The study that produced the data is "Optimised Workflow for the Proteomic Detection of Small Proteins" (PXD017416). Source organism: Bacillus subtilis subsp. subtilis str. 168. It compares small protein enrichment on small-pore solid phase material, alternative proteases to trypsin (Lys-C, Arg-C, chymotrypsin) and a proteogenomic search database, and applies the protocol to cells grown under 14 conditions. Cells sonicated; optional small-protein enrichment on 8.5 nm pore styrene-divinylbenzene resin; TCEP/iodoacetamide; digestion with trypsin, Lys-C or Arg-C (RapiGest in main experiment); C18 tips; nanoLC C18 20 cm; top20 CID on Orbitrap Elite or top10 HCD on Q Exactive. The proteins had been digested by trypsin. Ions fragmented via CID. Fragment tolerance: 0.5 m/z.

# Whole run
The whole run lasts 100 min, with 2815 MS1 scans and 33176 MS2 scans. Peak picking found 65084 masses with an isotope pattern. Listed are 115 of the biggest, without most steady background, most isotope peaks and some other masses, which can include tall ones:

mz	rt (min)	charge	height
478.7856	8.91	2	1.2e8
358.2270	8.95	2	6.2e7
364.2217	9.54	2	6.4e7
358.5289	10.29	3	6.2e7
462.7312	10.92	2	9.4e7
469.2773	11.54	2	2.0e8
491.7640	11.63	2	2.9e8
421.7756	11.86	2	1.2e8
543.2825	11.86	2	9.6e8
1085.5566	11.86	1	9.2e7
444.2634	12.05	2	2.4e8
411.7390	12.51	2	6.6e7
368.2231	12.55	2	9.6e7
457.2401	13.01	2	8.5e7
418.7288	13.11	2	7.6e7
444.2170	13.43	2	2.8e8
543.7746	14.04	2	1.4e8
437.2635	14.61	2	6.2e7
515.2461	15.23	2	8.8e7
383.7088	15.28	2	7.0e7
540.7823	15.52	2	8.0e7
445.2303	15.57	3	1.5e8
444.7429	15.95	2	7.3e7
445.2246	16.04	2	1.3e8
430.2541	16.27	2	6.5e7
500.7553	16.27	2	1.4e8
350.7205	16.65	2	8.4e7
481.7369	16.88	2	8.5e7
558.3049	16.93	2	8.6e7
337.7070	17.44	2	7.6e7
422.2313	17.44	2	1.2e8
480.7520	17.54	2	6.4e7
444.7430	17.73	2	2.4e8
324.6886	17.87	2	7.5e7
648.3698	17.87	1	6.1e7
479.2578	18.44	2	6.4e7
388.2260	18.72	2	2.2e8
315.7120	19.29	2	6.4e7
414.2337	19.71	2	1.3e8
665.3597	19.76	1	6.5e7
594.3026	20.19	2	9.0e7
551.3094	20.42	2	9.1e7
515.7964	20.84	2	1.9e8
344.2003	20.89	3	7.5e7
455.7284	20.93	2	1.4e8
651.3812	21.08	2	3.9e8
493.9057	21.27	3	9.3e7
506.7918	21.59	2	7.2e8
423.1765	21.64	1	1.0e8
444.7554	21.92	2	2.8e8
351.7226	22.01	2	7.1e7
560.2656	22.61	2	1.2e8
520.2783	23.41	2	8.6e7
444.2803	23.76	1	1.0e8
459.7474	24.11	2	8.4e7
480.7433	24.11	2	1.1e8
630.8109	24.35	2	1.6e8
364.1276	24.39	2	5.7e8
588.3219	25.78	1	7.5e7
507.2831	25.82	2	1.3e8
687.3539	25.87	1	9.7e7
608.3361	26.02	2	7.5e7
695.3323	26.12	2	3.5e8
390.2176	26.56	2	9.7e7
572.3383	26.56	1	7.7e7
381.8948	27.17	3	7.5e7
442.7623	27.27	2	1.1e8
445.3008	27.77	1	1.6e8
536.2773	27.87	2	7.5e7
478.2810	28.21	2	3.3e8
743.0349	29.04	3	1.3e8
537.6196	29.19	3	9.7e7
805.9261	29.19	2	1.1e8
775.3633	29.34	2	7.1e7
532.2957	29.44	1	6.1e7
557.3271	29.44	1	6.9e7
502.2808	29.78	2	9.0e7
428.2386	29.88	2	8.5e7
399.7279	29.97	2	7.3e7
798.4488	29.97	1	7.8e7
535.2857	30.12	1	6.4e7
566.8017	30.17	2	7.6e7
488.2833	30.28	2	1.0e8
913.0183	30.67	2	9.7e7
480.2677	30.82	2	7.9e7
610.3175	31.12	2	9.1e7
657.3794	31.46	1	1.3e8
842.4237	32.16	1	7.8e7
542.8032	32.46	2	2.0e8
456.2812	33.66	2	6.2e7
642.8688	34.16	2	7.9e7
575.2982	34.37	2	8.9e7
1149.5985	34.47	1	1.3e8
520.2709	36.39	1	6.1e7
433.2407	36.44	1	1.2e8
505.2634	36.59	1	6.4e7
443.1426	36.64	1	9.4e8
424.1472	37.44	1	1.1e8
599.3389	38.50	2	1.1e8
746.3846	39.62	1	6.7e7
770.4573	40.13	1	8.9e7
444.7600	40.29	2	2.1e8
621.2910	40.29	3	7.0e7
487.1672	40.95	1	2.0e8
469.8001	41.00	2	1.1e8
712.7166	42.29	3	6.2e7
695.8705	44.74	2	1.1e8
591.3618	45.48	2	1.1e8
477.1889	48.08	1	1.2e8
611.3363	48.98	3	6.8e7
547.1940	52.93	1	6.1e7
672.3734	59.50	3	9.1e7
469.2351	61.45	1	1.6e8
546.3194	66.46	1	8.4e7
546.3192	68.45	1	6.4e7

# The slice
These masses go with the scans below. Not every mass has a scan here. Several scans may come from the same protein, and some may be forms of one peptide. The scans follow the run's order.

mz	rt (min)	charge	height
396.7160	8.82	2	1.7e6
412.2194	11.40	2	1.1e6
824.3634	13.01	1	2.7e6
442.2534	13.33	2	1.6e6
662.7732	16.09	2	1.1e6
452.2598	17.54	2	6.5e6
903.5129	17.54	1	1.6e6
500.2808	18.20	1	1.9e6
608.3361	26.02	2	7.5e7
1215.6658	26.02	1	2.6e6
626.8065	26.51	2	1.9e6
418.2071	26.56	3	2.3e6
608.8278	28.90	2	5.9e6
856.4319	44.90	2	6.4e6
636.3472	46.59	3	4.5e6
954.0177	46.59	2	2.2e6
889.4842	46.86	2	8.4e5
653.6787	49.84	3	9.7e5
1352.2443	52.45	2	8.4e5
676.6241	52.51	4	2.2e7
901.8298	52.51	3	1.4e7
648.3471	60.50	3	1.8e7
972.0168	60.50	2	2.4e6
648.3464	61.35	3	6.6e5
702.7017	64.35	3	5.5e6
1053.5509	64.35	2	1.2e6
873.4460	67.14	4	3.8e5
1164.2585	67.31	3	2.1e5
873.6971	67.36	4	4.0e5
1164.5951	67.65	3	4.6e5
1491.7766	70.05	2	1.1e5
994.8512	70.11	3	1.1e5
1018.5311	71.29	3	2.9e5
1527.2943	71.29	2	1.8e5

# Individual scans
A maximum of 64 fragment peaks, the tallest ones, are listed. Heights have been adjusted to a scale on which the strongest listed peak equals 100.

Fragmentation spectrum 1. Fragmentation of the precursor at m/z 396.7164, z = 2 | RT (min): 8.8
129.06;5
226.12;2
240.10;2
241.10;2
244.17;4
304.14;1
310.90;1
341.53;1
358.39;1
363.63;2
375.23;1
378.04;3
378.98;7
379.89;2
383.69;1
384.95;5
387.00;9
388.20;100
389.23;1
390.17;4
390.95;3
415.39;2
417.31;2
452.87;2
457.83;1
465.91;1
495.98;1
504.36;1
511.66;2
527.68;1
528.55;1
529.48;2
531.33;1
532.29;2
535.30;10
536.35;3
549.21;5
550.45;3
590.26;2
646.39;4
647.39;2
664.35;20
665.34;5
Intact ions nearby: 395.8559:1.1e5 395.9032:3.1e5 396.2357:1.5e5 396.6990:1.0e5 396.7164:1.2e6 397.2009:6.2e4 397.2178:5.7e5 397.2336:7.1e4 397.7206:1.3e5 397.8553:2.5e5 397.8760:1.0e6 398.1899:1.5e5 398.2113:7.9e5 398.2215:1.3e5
Assignment: KESGFPK
Certainty: 99%
Source protein: Malate dehydrogenase (mdh, P49814)
Matched peaks: 129.06: y1-H2O, 226.12: y2-H2O, 241.10: b2-NH3, 244.17: y2, 388.20: p-H2O^2+, 535.30: y5, 536.35: y5 13C, 549.21: b5, 664.35: y6, 665.34: y6 13C

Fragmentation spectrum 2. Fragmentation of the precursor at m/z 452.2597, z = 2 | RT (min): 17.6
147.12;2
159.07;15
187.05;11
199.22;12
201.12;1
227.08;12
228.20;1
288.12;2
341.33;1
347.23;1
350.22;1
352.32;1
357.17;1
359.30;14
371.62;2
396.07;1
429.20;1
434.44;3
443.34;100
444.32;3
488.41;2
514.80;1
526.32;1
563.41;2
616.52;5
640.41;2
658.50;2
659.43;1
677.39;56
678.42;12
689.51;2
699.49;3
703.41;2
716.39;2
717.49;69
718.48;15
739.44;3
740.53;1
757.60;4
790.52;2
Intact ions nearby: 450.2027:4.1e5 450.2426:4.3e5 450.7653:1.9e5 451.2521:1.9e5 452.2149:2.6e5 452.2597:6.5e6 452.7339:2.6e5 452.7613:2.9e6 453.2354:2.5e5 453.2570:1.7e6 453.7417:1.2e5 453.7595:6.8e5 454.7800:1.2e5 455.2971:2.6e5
Assignment: SVTQEIVK
Certainty: 99%
Source protein: Malate dehydrogenase (mdh, P49814)
Matched peaks: 147.12: y1, 159.07: a2, 187.05: b2, 359.30: y3, 443.34: p-H2O^2+, 488.41: y4, 616.52: y5, 699.49: y6-H2O, 717.49: y6, 718.48: y6 13C, 739.44: b7-H2O, 757.60: b7

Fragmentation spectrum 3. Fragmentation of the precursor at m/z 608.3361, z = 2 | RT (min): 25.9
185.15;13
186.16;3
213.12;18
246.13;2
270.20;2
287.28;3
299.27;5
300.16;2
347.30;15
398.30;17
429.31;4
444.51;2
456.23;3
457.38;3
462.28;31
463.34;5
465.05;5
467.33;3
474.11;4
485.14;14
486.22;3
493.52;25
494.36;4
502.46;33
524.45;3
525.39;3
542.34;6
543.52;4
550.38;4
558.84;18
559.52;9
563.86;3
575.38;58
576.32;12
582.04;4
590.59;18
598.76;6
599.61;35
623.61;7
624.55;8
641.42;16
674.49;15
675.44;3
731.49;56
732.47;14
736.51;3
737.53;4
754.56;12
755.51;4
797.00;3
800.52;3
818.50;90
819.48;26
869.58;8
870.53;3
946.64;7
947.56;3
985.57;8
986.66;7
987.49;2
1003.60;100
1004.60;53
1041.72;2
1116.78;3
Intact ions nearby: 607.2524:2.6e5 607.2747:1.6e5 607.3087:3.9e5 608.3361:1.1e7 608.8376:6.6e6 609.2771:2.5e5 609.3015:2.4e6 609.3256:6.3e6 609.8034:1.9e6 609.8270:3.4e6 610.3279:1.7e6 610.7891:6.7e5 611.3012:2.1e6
Assignment: VIGQSGVLDTAR
Certainty: 99%
Source protein: Malate dehydrogenase (mdh, P49814)
Matched peaks: 185.15: a2, 213.12: b2, 246.13: y2, 270.20: b3, 347.30: y3, 398.30: b4, 462.28: y4, 463.34: y4 13C, 467.33: b5-H2O, 485.14: b5, 486.22: b5 13C, 493.52: y10-H2O^2+, 502.46: y10^2+, 524.45: b6-H2O, 525.39: b6-NH3, 542.34: b6, 558.84: y11^2+, 575.38: y5, 576.32: y5 13C, 599.61: p-H2O^2+, 624.55: b7-NH3, 641.42: b7, 674.49: y6, 675.44: y6 13C, 731.49: y7, 732.47: y7 13C, 736.51: b8-H2O, 737.53: b8-NH3, 754.56: b8, 755.51: b8 13C, 800.52: y8-H2O, 818.50: y8, 819.48: y8 13C, 869.58: b9, 870.53: b9 13C, 946.64: y9, 947.56: y9 13C, 985.57: y10-H2O, 1003.60: y10, 1004.60: y10 13C, 1041.72: b11, 1116.78: y11

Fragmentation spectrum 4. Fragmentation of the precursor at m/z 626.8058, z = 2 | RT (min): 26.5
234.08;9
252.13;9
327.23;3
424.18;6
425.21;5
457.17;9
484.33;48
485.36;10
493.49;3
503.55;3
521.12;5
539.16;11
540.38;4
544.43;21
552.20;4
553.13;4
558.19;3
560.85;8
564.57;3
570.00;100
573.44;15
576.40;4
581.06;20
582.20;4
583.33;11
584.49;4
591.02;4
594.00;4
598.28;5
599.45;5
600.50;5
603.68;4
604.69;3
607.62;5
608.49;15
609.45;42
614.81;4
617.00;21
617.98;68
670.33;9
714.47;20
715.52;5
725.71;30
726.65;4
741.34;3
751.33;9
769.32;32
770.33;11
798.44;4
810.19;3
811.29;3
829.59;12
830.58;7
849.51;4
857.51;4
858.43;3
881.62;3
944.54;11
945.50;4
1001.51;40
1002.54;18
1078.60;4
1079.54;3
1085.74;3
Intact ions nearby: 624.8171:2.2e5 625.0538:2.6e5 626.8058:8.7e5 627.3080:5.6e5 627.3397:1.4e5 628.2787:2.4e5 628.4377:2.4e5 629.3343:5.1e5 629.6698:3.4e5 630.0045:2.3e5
Assignment: GGHGDDMVPLVR
Certainty: 99%
Source protein: Malate dehydrogenase (mdh, P49814)
Matched peaks: 234.08: b3-H2O, 252.13: b3, 424.18: b5, 484.33: y4, 485.36: y4 13C, 521.12: b6-H2O, 539.16: b6, 570.00: y10^2+, 583.33: y5, 584.49: y5 13C, 598.28: y11^2+, 617.98: p-H2O^2+, 670.33: b7, 714.47: y6, 715.52: y6 13C, 741.34: a8, 751.33: b8-H2O, 769.32: b8, 770.33: b8 13C, 829.59: y7, 830.58: y7 13C, 944.54: y8, 945.50: y8 13C, 1001.51: y9, 1002.54: y9 13C, 1078.60: b11, 1079.54: b11 13C

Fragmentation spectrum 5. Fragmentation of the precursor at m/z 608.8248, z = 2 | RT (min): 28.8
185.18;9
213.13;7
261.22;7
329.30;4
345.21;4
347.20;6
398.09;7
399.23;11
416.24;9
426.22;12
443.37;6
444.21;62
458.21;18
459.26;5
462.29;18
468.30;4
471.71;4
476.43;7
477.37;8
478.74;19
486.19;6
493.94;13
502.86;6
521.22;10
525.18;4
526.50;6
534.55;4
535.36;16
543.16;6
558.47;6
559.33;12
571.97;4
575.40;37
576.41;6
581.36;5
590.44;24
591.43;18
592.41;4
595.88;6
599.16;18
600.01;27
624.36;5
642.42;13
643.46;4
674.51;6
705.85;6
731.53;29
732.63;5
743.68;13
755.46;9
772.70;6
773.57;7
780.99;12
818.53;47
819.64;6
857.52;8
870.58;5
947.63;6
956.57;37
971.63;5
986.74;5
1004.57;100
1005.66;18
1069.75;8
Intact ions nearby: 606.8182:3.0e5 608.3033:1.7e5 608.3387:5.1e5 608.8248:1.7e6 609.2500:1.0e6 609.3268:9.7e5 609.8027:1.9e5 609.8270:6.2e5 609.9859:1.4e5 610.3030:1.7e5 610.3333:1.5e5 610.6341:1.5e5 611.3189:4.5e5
Relative to scan 3, the neutral mass is about 0.98 Da heavier. Shared peaks include scan 3's y3, y4, y5, y6, y7, y8, y10^2+ and y11^2+.
Assignment: VIGQ[Deamidated]SGVLDTAR
Certainty: 99%
Source protein: Malate dehydrogenase (mdh, P49814)
Matched peaks: 185.18: a2, 213.13: b2, 329.30: y3-H2O, 347.20: y3, 399.23: b4, 444.21: y4-H2O, 462.29: y4, 468.30: b5-H2O, 486.19: b5, 493.94: y10-H2O^2+, 502.86: y10^2+, 559.33: y11^2+, 575.40: y5, 576.41: y5 13C, 600.01: p-H2O^2+, 624.36: b7-H2O, 642.42: b7, 643.46: b7 13C, 674.51: y6, 731.53: y7, 732.63: y7 13C, 755.46: b8, 818.53: y8, 819.64: y8 13C, 870.58: b9, 947.63: y9, 971.63: b10, 1004.57: y10, 1005.66: y10 13C

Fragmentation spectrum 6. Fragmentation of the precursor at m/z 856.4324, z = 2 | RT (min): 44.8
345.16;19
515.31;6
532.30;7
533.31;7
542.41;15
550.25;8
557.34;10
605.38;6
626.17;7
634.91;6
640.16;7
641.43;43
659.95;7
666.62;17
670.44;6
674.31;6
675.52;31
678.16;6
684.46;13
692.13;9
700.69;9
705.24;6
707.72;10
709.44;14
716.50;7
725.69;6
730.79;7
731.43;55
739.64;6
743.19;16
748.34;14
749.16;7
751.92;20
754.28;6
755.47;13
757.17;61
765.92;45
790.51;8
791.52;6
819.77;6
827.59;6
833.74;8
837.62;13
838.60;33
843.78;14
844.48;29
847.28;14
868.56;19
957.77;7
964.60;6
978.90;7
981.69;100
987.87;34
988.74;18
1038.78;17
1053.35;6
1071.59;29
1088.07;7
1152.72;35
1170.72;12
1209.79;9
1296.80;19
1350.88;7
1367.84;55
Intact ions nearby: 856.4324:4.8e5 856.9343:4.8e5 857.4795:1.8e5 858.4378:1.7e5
Assignment: KGGGEIVNLLGNGSAYY
Certainty: 99%
Source protein: Malate dehydrogenase (mdh, P49814)
Matched peaks: 345.16: y2, 542.41: b6, 605.38: b13^2+, 641.43: b7, 674.31: y6, 684.46: b15^2+, 731.43: y7, 755.47: b8, 765.92: b16^2+, 844.48: y8, 847.28: p-H2O^2+, 868.56: b9, 964.60: b10-NH3, 981.69: b10, 1038.78: b11, 1071.59: y10, 1152.72: b12, 1170.72: y11, 1209.79: b13, 1296.80: b14, 1350.88: b15-NH3, 1367.84: b15

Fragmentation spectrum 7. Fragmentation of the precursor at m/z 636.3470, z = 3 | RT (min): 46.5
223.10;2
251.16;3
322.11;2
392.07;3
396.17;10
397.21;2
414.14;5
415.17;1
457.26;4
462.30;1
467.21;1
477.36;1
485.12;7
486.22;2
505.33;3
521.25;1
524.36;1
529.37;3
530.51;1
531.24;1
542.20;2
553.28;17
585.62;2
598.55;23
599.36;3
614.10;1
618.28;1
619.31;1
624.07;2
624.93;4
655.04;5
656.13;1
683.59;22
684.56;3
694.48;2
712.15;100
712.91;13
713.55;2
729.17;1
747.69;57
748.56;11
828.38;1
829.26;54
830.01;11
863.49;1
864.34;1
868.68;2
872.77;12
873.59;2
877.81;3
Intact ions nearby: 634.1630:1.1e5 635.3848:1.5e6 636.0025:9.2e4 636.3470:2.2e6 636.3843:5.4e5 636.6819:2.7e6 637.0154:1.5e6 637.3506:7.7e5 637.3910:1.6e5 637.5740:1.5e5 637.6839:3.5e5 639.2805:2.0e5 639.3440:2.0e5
Assignment: YSYAGGIPLETLIPKER
Certainty: 99%
Source protein: Malate dehydrogenase (mdh, P49814)
Matched peaks: 223.10: a2, 251.16: b2, 396.17: b3-H2O or b8-H2O^2+, 414.14: b3, 415.17: b3 13C, 457.26: a4, 485.12: b4, 486.22: b4 13C, 529.37: y4, 530.51: y4 13C, 553.28: y15^3+, 598.55: y10^2+, 655.04: y11^2+, 683.59: y12^2+, 712.15: y13^2+, 747.69: y14^2+, 829.26: y15^2+, 872.77: y16^2+

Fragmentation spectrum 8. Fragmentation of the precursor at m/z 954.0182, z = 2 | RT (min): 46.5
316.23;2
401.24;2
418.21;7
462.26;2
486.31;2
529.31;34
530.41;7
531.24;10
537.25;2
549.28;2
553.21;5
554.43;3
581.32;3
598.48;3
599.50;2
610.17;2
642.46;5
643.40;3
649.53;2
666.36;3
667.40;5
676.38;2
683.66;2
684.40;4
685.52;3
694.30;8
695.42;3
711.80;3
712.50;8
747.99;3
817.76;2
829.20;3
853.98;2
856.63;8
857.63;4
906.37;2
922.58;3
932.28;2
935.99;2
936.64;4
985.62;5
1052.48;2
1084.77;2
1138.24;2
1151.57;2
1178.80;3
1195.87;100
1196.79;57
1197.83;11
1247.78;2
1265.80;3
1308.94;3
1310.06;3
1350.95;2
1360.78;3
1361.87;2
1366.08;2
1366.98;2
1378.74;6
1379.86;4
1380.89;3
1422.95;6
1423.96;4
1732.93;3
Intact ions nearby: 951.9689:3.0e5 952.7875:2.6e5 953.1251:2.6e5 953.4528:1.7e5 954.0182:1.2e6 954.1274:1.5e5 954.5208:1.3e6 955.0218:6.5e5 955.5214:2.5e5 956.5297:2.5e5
The same neutral mass as scan 7, in a different charge state and at about the same time. Shared peaks include scan 7's y4, y10^2+ and y15^2+.
Assignment: YSYAGGIPLETLIPKER
Certainty: 99%
Source protein: Malate dehydrogenase (mdh, P49814)
Matched peaks: 529.31: y4, 530.41: y4 13C, 581.32: b6-H2O, 598.48: y10^2+, 642.46: y5, 643.40: y5 13C, 684.40: a7, 694.30: b7-H2O, 695.42: b7-H2O 13C, 712.50: b7, 829.20: y15^2+, 856.63: y7, 857.63: y7 13C, 922.58: b9, 985.62: y8, 1178.80: y10-NH3, 1195.87: y10, 1196.79: y10 13C, 1247.78: b12-H2O, 1265.80: b12, 1308.94: y11, 1310.06: y11 13C, 1360.78: b13-H2O, 1361.87: b13-H2O 13C, 1366.08: y12, 1366.98: y12 13C, 1378.74: b13, 1379.86: b13 13C, 1422.95: y13, 1423.96: y13 13C, 1732.93: b16

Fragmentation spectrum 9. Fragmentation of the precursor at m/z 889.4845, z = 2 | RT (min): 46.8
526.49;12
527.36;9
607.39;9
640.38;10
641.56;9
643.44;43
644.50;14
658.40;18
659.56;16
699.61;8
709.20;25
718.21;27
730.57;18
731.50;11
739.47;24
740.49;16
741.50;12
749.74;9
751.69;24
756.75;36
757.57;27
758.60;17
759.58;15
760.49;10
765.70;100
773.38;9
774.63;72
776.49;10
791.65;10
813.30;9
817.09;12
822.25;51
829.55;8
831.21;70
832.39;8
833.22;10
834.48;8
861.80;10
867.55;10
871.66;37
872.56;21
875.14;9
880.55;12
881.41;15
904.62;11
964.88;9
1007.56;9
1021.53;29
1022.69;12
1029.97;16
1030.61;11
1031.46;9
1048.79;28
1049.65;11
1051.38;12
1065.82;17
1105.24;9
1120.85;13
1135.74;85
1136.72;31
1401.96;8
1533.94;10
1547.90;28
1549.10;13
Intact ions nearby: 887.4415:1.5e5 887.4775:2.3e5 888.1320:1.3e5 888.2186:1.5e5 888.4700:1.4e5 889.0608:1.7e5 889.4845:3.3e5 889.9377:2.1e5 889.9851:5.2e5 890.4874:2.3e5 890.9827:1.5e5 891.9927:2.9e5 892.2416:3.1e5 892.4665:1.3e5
Assignment: SVTQEIVKYSPDSIIV
Certainty: 90%
Source protein: Malate dehydrogenase (mdh, P49814)
Matched peaks: 640.38: b6-H2O, 643.44: y6, 644.50: y6 13C, 658.40: b6, 730.57: y7, 731.50: y7 13C, 739.47: b7-H2O, 757.57: b7, 758.60: b7 13C, 774.63: b14^2+, 831.21: b15^2+, 867.55: b8-H2O, 880.55: p-H2O^2+, 1021.53: y9, 1022.69: y9 13C, 1030.61: b9-H2O, 1048.79: b9, 1049.65: b9 13C, 1120.85: y10, 1135.74: b10, 1136.72: b10 13C, 1547.90: b14, 1549.10: b14 13C

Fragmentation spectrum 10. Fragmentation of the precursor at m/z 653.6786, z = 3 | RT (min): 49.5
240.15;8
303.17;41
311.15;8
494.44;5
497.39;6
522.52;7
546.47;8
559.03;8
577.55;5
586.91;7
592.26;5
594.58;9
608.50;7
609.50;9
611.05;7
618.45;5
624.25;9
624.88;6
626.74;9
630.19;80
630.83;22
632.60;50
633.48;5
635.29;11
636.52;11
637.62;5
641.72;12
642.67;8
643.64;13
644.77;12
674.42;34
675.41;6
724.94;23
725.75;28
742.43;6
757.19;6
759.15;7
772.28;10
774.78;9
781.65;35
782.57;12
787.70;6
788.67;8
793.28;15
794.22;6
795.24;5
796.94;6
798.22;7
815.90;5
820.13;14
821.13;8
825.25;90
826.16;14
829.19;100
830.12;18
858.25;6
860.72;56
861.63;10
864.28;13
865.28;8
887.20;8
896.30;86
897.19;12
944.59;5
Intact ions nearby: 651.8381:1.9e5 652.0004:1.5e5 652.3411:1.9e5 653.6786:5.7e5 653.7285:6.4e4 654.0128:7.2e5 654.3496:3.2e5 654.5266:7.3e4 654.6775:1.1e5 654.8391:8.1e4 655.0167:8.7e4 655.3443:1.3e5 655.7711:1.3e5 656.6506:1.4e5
Assignment: APAASLTEM[Oxidation]VEAILKDQR
Certainty: 99%
Source protein: Malate dehydrogenase (mdh, P49814)
Matched peaks: 240.15: b3, 303.17: y2, 311.15: b4, 546.47: y4, 594.58: b12^2+, 630.19: y17^3+, 674.42: y11^2+, 724.94: y12^2+, 781.65: y13^2+, 820.13: b16-H2O^2+, 825.25: y14^2+, 829.19: b16^2+, 860.72: y15^2+, 887.20: y16-H2O^2+, 896.30: y16^2+, 944.59: y17^2+

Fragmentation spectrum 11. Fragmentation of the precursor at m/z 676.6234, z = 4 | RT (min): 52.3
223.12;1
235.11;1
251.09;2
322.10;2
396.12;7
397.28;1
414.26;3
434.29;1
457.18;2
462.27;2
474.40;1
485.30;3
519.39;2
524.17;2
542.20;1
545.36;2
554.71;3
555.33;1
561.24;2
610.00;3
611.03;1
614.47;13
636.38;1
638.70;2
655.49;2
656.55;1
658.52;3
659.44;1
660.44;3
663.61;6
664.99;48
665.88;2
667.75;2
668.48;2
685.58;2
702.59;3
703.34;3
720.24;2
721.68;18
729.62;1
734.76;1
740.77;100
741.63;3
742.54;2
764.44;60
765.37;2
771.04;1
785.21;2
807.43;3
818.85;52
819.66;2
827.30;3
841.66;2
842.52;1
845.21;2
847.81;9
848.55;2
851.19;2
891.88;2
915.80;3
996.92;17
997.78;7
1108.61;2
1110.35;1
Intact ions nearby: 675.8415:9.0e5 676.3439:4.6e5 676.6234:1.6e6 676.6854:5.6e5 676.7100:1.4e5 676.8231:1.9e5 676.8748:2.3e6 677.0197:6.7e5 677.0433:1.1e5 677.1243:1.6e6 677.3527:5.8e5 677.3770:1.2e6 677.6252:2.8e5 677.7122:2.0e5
Against scan 7, the neutral mass is about 796.45 Da heavier. Recurring here: scan 7's b3 and b4. Shifted by that mass, divided by the ion's charge: scan 7's y10^2+ to 996.92 (y17^2+ here), y15^3+ to 818.85 (y22^3+ here).
Assignment: YSYAGGIPLETLIPKERIDAIVER
Certainty: 99%
Source protein: Malate dehydrogenase (mdh, P49814)
Matched peaks: 414.26: b3, 485.30: b4, 663.61: y11^2+, 664.99: y17^3+, 721.68: y19^3+, 740.77: y20^3+, 764.44: y21^3+, 818.85: y22^3+, 827.30: y14^2+, 847.81: y23^3+, 891.88: y15^2+, 996.92: y17^2+

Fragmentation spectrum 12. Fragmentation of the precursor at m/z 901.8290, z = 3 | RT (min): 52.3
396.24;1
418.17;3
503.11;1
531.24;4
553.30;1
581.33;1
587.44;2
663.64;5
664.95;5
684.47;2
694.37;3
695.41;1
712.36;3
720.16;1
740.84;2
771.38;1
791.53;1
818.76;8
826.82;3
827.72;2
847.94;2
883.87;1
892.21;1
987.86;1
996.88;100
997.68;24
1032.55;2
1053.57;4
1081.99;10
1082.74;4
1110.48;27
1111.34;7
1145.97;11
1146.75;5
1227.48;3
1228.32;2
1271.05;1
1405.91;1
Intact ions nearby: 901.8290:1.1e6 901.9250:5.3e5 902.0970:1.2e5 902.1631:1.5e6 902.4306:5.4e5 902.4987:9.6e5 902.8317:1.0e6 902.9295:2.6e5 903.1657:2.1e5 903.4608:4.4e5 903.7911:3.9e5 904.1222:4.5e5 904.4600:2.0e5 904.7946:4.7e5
Same neutral mass as scan 11, in a different charge state and at about the same time. Recurring here: that scan's y11^2+, y14^2+, y17^2+ and y17^3+.
Assignment: YSYAGGIPLETLIPKERIDAIVER
Certainty: 99%
Source protein: Malate dehydrogenase (mdh, P49814)
Matched peaks: 587.44: y5, 663.64: y11^2+, 664.95: y17^3+, 694.37: b7-H2O, 695.41: b7-H2O 13C, 712.36: b7, 826.82: y14^2+, 996.88: y17^2+, 1053.57: y18^2+, 1081.99: y19^2+, 1082.74: y9-H2O, 1110.48: y20^2+, 1145.97: y21^2+, 1227.48: y22^2+

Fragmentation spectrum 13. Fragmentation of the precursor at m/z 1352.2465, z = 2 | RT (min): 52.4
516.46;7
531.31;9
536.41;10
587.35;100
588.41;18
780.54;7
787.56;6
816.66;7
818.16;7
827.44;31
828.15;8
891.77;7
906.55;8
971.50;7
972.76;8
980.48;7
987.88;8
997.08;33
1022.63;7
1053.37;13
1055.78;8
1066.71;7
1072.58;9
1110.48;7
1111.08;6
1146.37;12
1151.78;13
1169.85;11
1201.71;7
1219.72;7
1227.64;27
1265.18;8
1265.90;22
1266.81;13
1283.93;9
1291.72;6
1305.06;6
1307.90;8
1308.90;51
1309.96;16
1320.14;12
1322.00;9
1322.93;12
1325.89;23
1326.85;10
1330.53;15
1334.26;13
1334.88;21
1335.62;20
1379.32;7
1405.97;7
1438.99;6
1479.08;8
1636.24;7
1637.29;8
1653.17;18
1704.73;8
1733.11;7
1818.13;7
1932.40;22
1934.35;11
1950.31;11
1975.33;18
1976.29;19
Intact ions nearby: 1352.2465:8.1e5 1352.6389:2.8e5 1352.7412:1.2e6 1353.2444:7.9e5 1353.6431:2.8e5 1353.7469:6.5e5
Same neutral mass as scan 12, in a different charge state and at about the same time. Recurring here: that scan's y5, y17^2+, y18^2+, y20^2+ and y22^2+.
Assignment: YSYAGGIPLETLIPKERIDAIVER
Certainty: 99%
Source protein: Malate dehydrogenase (mdh, P49814)
Matched peaks: 516.46: y4, 587.35: y5, 588.41: y5 13C, 818.16: y14-H2O^2+, 827.44: y14^2+, 891.77: y15^2+, 971.50: y8, 987.88: y17-H2O^2+, 997.08: y17^2+, 1053.37: y18^2+, 1110.48: y20^2+, 1227.64: y22^2+, 1265.90: b12, 1266.81: b12 13C, 1307.90: y11-H2O, 1308.90: y11-NH3, 1309.96: y11-NH3 13C, 1325.89: y11, 1326.85: y11 13C, 1438.99: y12, 1636.24: y14-NH3, 1637.29: y14-NH3 13C, 1653.17: y14, 1733.11: b16, 1975.33: y17-NH3, 1976.29: y17-NH3 13C

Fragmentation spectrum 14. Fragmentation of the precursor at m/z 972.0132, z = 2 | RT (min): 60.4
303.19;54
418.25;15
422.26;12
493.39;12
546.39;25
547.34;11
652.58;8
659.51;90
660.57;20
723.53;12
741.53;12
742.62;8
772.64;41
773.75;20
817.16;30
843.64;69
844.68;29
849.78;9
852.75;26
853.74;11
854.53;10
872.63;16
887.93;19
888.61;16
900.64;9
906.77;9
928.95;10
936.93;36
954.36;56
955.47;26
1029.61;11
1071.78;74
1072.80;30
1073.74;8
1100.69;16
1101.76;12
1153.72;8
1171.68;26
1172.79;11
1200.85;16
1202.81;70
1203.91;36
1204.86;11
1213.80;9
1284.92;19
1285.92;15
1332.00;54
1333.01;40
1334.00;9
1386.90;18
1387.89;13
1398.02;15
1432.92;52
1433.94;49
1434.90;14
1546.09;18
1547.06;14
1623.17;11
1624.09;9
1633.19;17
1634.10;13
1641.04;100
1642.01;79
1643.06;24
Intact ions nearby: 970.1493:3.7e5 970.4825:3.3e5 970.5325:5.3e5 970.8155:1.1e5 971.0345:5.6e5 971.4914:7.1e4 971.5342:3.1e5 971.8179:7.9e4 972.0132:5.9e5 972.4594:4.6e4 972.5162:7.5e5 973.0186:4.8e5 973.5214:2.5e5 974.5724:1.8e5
Relative to scan 10, the neutral mass is about 16.00 Da lighter. Shared peaks include that scan's y2 and y4. Shifted by that mass, divided by the ion's charge: scan 10's y14^2+ to 817.16, y15^2+ to 852.75, y17^2+ to 936.93.
Assignment: APAASLTEMVEAILKDQR
Certainty: 99%
Source protein: Malate dehydrogenase (mdh, P49814)
Matched peaks: 303.19: y2, 418.25: y3, 493.39: b6-H2O, 546.39: y4, 547.34: y4 13C, 659.51: y5, 660.57: y5 13C, 723.53: b8-H2O, 741.53: b8, 772.64: y6, 817.16: y14^2+, 843.64: y7, 844.68: y7 13C, 852.75: y15^2+, 872.63: b9, 936.93: y17^2+, 1071.78: y9, 1072.80: y9 13C, 1100.69: b11, 1101.76: b11 13C, 1153.72: b12-H2O, 1171.68: b12, 1172.79: b12 13C, 1202.81: y10, 1203.91: y10 13C, 1284.92: b13, 1285.92: b13 13C, 1332.00: y11, 1333.01: y11 13C, 1398.02: b14, 1432.92: y12, 1433.94: y12 13C, 1546.09: y13, 1547.06: y13 13C, 1641.04: b16, 1642.01: b16 13C

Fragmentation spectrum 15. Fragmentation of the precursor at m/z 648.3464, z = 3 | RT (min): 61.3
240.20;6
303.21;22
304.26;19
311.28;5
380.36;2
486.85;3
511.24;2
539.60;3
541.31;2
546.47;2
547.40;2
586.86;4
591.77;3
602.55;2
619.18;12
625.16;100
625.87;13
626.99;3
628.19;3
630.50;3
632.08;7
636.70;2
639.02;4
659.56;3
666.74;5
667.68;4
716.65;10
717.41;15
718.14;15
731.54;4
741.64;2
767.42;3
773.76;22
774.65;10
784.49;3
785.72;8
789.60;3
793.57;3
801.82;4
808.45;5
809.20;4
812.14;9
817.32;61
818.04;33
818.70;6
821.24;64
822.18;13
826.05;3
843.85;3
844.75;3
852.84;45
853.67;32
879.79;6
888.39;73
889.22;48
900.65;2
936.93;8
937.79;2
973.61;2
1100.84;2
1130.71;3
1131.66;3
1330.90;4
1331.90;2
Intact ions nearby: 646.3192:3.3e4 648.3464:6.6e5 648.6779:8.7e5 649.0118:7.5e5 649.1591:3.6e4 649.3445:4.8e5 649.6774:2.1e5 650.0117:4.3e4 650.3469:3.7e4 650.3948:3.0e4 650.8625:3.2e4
The same neutral mass as scan 14, in a different charge state. Recurring here: that scan's y2, y4, y5, y14^2+, y15^2+ and y17^2+.
Assignment: APAASLTEMVEAILKDQR
Certainty: 99%
Source protein: Malate dehydrogenase (mdh, P49814)
Matched peaks: 240.20: b3, 303.21: y2, 311.28: b4, 511.24: b6, 546.47: y4, 625.16: y17^3+, 659.56: y5, 716.65: y12^2+, 773.76: y13^2+, 812.14: b16-H2O^2+, 817.32: y14^2+, 821.24: b16^2+, 852.84: y15^2+, 888.39: y16^2+, 936.93: y17^2+

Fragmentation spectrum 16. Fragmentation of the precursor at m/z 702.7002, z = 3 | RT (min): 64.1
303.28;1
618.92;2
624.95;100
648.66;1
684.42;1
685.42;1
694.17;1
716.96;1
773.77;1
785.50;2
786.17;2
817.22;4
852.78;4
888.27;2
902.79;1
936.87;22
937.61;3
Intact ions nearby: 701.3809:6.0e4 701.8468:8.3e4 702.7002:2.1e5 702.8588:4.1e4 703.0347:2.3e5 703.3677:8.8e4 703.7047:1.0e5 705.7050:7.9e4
Against scan 15, this peptide measures about 163.06 Da heavier. The peaks in common include that scan's y14^2+, y15^2+, y17^2+ and y17^3+.
Assignment: YAPAASLTEMVEAILKDQR
Certainty: 90%
Source protein: Malate dehydrogenase (mdh, P49814)
Matched peaks: 624.95: y17^3+, 817.22: y14^2+, 852.78: y15^2+, 936.87: y17^2+

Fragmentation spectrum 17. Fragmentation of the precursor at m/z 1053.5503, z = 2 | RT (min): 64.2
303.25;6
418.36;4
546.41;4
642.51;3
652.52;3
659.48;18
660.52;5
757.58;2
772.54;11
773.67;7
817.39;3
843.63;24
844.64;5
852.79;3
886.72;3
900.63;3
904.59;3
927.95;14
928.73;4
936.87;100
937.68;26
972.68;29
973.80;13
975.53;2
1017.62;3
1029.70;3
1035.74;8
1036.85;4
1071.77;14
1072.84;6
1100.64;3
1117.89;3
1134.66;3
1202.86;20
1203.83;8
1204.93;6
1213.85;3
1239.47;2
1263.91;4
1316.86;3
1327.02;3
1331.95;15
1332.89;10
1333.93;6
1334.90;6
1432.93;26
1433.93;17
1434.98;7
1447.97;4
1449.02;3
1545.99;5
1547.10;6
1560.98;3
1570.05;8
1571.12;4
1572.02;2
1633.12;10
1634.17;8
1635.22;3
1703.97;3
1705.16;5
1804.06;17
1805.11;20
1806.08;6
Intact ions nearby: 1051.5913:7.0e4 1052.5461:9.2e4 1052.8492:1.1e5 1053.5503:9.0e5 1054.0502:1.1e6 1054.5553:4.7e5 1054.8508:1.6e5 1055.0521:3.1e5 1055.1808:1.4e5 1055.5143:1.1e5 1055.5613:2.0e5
Against scan 15, this peptide measures about 163.07 Da heavier. Recurring here: scan 15's y2, y4, y5, y15^2+ and y17^2+.
Assignment: YAPAASLTEMVEAILKDQR
Certainty: 99%
Source protein: Malate dehydrogenase (mdh, P49814)
Matched peaks: 303.25: y2, 418.36: y3, 546.41: y4, 642.51: y5-NH3, 659.48: y5, 660.52: y5 13C, 757.58: b8-H2O, 772.54: y6, 843.63: y7, 844.64: y7 13C, 852.79: y15^2+, 886.72: b9-H2O, 904.59: b9, 936.87: y17^2+, 972.68: y8, 973.80: y8 13C, 1017.62: b10-H2O, 1035.74: b10, 1036.85: b10 13C, 1071.77: y9, 1072.84: y9 13C, 1134.66: b11, 1202.86: y10, 1203.83: y10 13C, 1316.86: b13-H2O, 1331.95: y11, 1332.89: y11 13C, 1334.90: b13, 1432.93: y12, 1433.93: y12 13C, 1447.97: b14, 1449.02: b14 13C, 1545.99: y13, 1560.98: b15, 1633.12: y14, 1634.17: y14 13C, 1703.97: y15, 1804.06: b17, 1805.11: b17 13C

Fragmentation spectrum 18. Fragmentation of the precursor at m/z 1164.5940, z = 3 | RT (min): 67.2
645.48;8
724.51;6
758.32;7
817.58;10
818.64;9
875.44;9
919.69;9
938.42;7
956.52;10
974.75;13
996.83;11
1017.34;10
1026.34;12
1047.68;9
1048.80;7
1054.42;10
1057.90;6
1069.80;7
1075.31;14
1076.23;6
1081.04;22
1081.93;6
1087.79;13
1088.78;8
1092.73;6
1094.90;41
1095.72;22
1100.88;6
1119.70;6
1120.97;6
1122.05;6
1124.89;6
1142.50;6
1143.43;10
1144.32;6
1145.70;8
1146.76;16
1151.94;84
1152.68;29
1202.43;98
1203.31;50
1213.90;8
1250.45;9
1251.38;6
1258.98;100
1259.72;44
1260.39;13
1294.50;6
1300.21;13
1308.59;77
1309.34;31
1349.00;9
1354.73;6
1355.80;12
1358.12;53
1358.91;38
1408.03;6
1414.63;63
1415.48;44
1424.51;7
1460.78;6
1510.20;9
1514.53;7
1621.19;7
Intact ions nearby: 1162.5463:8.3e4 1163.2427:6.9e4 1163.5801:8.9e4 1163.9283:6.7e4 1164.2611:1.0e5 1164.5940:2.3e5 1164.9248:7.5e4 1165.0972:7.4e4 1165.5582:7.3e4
Assignment: YSPDSIIVVLTN[Deamidated]PVDAMTYAVYKESGFPKER as its M+1 isotope
Certainty: 85%
Source protein: Malate dehydrogenase (mdh, P49814)
Matched peaks: 758.32: b7-H2O, 875.44: b8, 956.52: b9-H2O, 974.75: b9, 996.83: y17^2+, 1081.04: y29^3+, 1087.79: b10, 1088.78: b10 13C, 1094.90: y19^2+, 1151.94: y20^2+, 1202.43: y21^2+, 1258.98: y22^2+, 1308.59: y23^2+, 1358.12: y24^2+, 1414.63: y25^2+

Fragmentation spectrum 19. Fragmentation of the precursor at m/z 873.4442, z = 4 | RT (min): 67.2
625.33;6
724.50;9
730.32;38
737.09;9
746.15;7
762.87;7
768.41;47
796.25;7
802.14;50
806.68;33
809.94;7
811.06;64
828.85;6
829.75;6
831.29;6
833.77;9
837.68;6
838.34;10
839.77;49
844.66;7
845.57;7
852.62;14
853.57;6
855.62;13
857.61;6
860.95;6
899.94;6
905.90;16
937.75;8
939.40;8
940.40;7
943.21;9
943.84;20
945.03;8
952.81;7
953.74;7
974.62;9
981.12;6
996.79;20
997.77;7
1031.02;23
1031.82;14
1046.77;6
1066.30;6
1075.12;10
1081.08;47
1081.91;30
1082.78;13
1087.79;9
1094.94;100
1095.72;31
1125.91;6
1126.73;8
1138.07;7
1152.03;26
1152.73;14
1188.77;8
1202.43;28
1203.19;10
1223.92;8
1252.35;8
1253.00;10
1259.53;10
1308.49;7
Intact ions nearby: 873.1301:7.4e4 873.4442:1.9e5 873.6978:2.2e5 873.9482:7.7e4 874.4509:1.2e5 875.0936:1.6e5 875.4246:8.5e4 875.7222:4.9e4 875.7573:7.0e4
Assignment: YSPDSIIVVLTN[Deamidated]PVDAMTYAVYKESGFPKER
Certainty: 45%
Alternative assignments: YSPDSIIVVLTNPVDAMTYAVYKESGFPKER as its M+1 isotope (prob. 15%)
The extra dalton could be deamidation or an isotope peak.
Source protein: Malate dehydrogenase (mdh, P49814), if the peptide is right
Matched peaks for the first candidate: 730.32: y19^3+, 768.41: y20^3+, 802.14: y21^3+, 839.77: y22^3+, 905.90: y24^3+, 939.40: y16^2+, 943.84: y25^3+, 974.62: b9, 996.79: y17^2+, 1081.08: y29^3+, 1087.79: b10, 1094.94: y19^2+, 1152.03: y20^2+, 1188.77: b11, 1202.43: y21^2+, 1259.53: y22^2+

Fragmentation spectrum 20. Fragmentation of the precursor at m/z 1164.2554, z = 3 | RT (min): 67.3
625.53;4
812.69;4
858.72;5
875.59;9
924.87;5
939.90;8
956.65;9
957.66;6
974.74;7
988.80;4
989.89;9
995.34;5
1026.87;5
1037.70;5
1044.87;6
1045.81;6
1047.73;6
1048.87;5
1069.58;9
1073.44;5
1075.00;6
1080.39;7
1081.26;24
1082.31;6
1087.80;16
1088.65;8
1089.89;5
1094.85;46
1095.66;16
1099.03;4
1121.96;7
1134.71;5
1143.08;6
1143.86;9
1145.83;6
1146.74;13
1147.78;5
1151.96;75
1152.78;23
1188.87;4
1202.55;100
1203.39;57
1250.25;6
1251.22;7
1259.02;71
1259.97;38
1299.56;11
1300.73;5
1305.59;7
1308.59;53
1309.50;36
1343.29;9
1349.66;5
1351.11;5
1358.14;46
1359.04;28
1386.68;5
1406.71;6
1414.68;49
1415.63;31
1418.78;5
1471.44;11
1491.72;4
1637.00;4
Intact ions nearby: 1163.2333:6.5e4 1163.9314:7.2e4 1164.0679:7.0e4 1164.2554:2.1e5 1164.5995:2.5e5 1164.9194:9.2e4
Assignment: YSPDSIIVVLTN[Deamidated]PVDAMTYAVYKESGFPKER
Certainty: 90%
Source protein: Malate dehydrogenase (mdh, P49814)
Matched peaks: 875.59: b8, 956.65: b9-H2O, 957.66: b9-H2O 13C, 1069.58: b10-H2O, 1081.26: y29^3+, 1087.80: b10, 1088.65: b10 13C, 1094.85: y19^2+, 1151.96: y20^2+, 1202.55: y21^2+, 1259.02: y22^2+, 1299.56: y23-H2O^2+, 1308.59: y23^2+, 1358.14: y24^2+, 1414.68: y25^2+, 1471.44: y26^2+

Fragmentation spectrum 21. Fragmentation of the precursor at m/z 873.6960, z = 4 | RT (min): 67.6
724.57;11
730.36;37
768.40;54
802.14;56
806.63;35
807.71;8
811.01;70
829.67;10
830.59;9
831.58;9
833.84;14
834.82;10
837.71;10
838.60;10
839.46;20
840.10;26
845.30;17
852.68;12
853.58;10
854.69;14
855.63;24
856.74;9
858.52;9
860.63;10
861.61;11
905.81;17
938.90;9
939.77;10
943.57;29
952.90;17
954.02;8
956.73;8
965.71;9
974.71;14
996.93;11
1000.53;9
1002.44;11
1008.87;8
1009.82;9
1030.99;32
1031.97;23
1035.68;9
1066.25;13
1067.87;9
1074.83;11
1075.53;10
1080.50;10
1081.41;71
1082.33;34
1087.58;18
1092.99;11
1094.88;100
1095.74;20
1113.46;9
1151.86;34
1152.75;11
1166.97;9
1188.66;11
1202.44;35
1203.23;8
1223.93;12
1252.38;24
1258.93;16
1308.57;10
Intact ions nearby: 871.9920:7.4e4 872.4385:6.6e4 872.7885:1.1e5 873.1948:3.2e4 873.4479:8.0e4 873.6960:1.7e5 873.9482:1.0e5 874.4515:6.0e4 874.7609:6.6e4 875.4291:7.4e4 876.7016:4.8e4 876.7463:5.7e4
Assignment: YSPDSIIVVLTN[Deamidated]PVDAMTYAVYKESGFPKER as its M+1 isotope
Certainty: 40%
Alternative assignments: YSPDSIIVVLTNPVDAMTYAVYKESGFPKER as its M+2 isotope (prob. 35%)
The extra dalton could be deamidation or an isotope peak.
Source protein: Malate dehydrogenase (mdh, P49814), if the peptide is right
Matched peaks for the first candidate: 730.36: y19^3+, 768.40: y20^3+, 802.14: y21^3+, 938.90: y16^2+, 1087.58: b10, 1094.88: y19^2+, 1151.86: y20^2+, 1188.66: b11, 1202.44: y21^2+, 1308.57: y23^2+

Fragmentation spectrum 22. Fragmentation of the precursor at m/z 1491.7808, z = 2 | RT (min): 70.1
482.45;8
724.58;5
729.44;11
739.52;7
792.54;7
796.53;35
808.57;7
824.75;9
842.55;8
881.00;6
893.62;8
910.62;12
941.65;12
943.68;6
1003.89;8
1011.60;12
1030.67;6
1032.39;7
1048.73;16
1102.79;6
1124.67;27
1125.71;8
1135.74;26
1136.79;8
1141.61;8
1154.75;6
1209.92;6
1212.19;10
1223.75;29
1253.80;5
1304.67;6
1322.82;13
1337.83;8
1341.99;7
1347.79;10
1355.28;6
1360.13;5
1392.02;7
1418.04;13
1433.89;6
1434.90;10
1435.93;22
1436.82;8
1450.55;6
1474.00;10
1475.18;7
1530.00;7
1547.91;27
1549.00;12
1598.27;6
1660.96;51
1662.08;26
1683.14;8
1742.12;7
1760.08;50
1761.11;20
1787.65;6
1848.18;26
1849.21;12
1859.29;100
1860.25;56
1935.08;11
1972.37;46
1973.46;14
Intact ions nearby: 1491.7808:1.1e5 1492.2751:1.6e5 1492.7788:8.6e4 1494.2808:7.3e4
Against scan 9, the neutral mass is about 1204.59 Da heavier. Shared peaks include that scan's b9, b10 and b14. Shifted by that mass: scan 9's y6 to 1848.18 (y17 here), y7 to 1935.08 (y18 here).
Assignment: SVTQEIVKYSPDSIIVVLTNPVDAMTY
Certainty: 90%
Source protein: Malate dehydrogenase (mdh, P49814)
Matched peaks: 739.52: b7-H2O, 796.53: y7, 893.62: y8-NH3, 910.62: y8, 1011.60: y9, 1030.67: b9-H2O, 1048.73: b9, 1124.67: y10, 1125.71: y10 13C, 1135.74: b10, 1136.79: b10 13C, 1223.75: y11, 1322.82: y12, 1347.79: b12, 1434.90: b13, 1435.93: y13, 1436.82: y13 13C, 1530.00: b14-H2O, 1547.91: b14, 1549.00: y14, 1660.96: b15, 1662.08: b15 13C, 1742.12: b16-H2O, 1760.08: b16, 1761.11: b16 13C, 1848.18: y17, 1849.21: y17 13C, 1859.29: b17, 1860.25: b17 13C, 1935.08: y18, 1972.37: b18, 1973.46: b18 13C

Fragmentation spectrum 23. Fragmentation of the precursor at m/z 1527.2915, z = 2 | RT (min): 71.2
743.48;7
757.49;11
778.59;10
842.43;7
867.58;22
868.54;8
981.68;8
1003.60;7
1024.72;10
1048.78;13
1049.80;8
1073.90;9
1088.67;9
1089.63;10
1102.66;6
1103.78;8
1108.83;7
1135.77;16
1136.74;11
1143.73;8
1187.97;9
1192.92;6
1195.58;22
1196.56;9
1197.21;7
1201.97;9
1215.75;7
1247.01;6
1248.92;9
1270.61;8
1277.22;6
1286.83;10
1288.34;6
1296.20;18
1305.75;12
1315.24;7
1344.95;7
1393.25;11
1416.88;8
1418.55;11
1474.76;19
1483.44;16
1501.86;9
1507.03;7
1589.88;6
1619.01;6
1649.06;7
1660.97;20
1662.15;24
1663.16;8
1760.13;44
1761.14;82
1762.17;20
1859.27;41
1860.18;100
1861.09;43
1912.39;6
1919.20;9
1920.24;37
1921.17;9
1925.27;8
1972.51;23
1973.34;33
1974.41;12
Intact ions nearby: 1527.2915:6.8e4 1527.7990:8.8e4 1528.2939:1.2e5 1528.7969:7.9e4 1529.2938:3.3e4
Relative to scan 22, this peptide measures about 71.02 Da heavier. Shared peaks include scan 22's b9, b10, b15, b16, b17 and b18. Moved by the same mass: that scan's y7 to 867.58 (y8 here), y8 to 981.68 (y9 here), y10 to 1195.58 (y11 here), y13 to 1507.03 (y14 here), y17 to 1919.20 (y18 here).
Assignment: SVTQEIVKYSPDSIIVVLTNPVDAMTYA
Certainty: 90%
Source protein: Malate dehydrogenase (mdh, P49814)
Matched peaks: 757.49: b7, 867.58: y8, 981.68: y9, 1048.78: b9, 1049.80: b9 13C, 1135.77: b10, 1136.74: b10 13C, 1195.58: y11, 1196.56: y11 13C, 1215.75: b11-NH3, 1416.88: b13-H2O, 1507.03: y14, 1660.97: b15, 1662.15: b15 13C, 1760.13: b16, 1859.27: b17, 1919.20: y18, 1972.51: b18, 1973.34: b18 13C

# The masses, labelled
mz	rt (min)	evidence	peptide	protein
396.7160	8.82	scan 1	KESGFPK	mdh
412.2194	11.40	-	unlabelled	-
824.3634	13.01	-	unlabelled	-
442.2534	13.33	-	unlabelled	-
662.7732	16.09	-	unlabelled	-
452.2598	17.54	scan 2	SVTQEIVK	mdh
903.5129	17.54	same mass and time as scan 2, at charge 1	SVTQEIVK	mdh
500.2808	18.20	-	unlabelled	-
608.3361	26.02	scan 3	VIGQSGVLDTAR	mdh
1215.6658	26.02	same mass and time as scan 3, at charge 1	VIGQSGVLDTAR	mdh
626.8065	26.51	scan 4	GGHGDDMVPLVR	mdh
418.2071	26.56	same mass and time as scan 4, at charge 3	GGHGDDMVPLVR	mdh
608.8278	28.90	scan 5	VIGQ[Deamidated]SGVLDTAR	mdh
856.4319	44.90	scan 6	KGGGEIVNLLGNGSAYY	mdh
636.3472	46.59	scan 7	YSYAGGIPLETLIPKER	mdh
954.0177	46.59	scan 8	YSYAGGIPLETLIPKER	mdh
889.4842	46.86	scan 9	SVTQEIVKYSPDSIIV	mdh
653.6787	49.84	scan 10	APAASLTEM[Oxidation]VEAILKDQR	mdh
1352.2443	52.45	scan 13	YSYAGGIPLETLIPKERIDAIVER	mdh
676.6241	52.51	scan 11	YSYAGGIPLETLIPKERIDAIVER	mdh
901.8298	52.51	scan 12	YSYAGGIPLETLIPKERIDAIVER	mdh
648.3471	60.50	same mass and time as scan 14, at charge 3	APAASLTEMVEAILKDQR	mdh
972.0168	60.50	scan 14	APAASLTEMVEAILKDQR	mdh
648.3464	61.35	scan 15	APAASLTEMVEAILKDQR	mdh
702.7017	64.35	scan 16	YAPAASLTEMVEAILKDQR	mdh
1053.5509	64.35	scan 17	YAPAASLTEMVEAILKDQR	mdh
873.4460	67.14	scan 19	YSPDSIIVVLTN[Deamidated]PVDAMTYAVYKESGFPKER (only a guess)	mdh, if the peptide is right
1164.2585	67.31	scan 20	YSPDSIIVVLTN[Deamidated]PVDAMTYAVYKESGFPKER	mdh
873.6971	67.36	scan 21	YSPDSIIVVLTN[Deamidated]PVDAMTYAVYKESGFPKER as its M+1 isotope (only a guess)	mdh, if the peptide is right
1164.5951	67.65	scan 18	YSPDSIIVVLTN[Deamidated]PVDAMTYAVYKESGFPKER as its M+1 isotope	mdh
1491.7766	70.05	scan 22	SVTQEIVKYSPDSIIVVLTNPVDAMTY	mdh
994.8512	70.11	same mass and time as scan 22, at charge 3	SVTQEIVKYSPDSIIVVLTNPVDAMTY	mdh
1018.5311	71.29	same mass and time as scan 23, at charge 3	SVTQEIVKYSPDSIIVVLTNPVDAMTYA	mdh
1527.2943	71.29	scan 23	SVTQEIVKYSPDSIIVVLTNPVDAMTYA	mdh

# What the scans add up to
- Scans 1, 2, 3, 4, 5, 6, 7, 8, 9, 10, 11, 12, 13, 14, 15, 16, 17, 18, 20, 22 and 23: 13 peptides of Malate dehydrogenase (mdh, P49814). These scans cover residues 106-156, 178-213 and 216-250 of its 312 residues. Scans 19 and 21 may belong here too.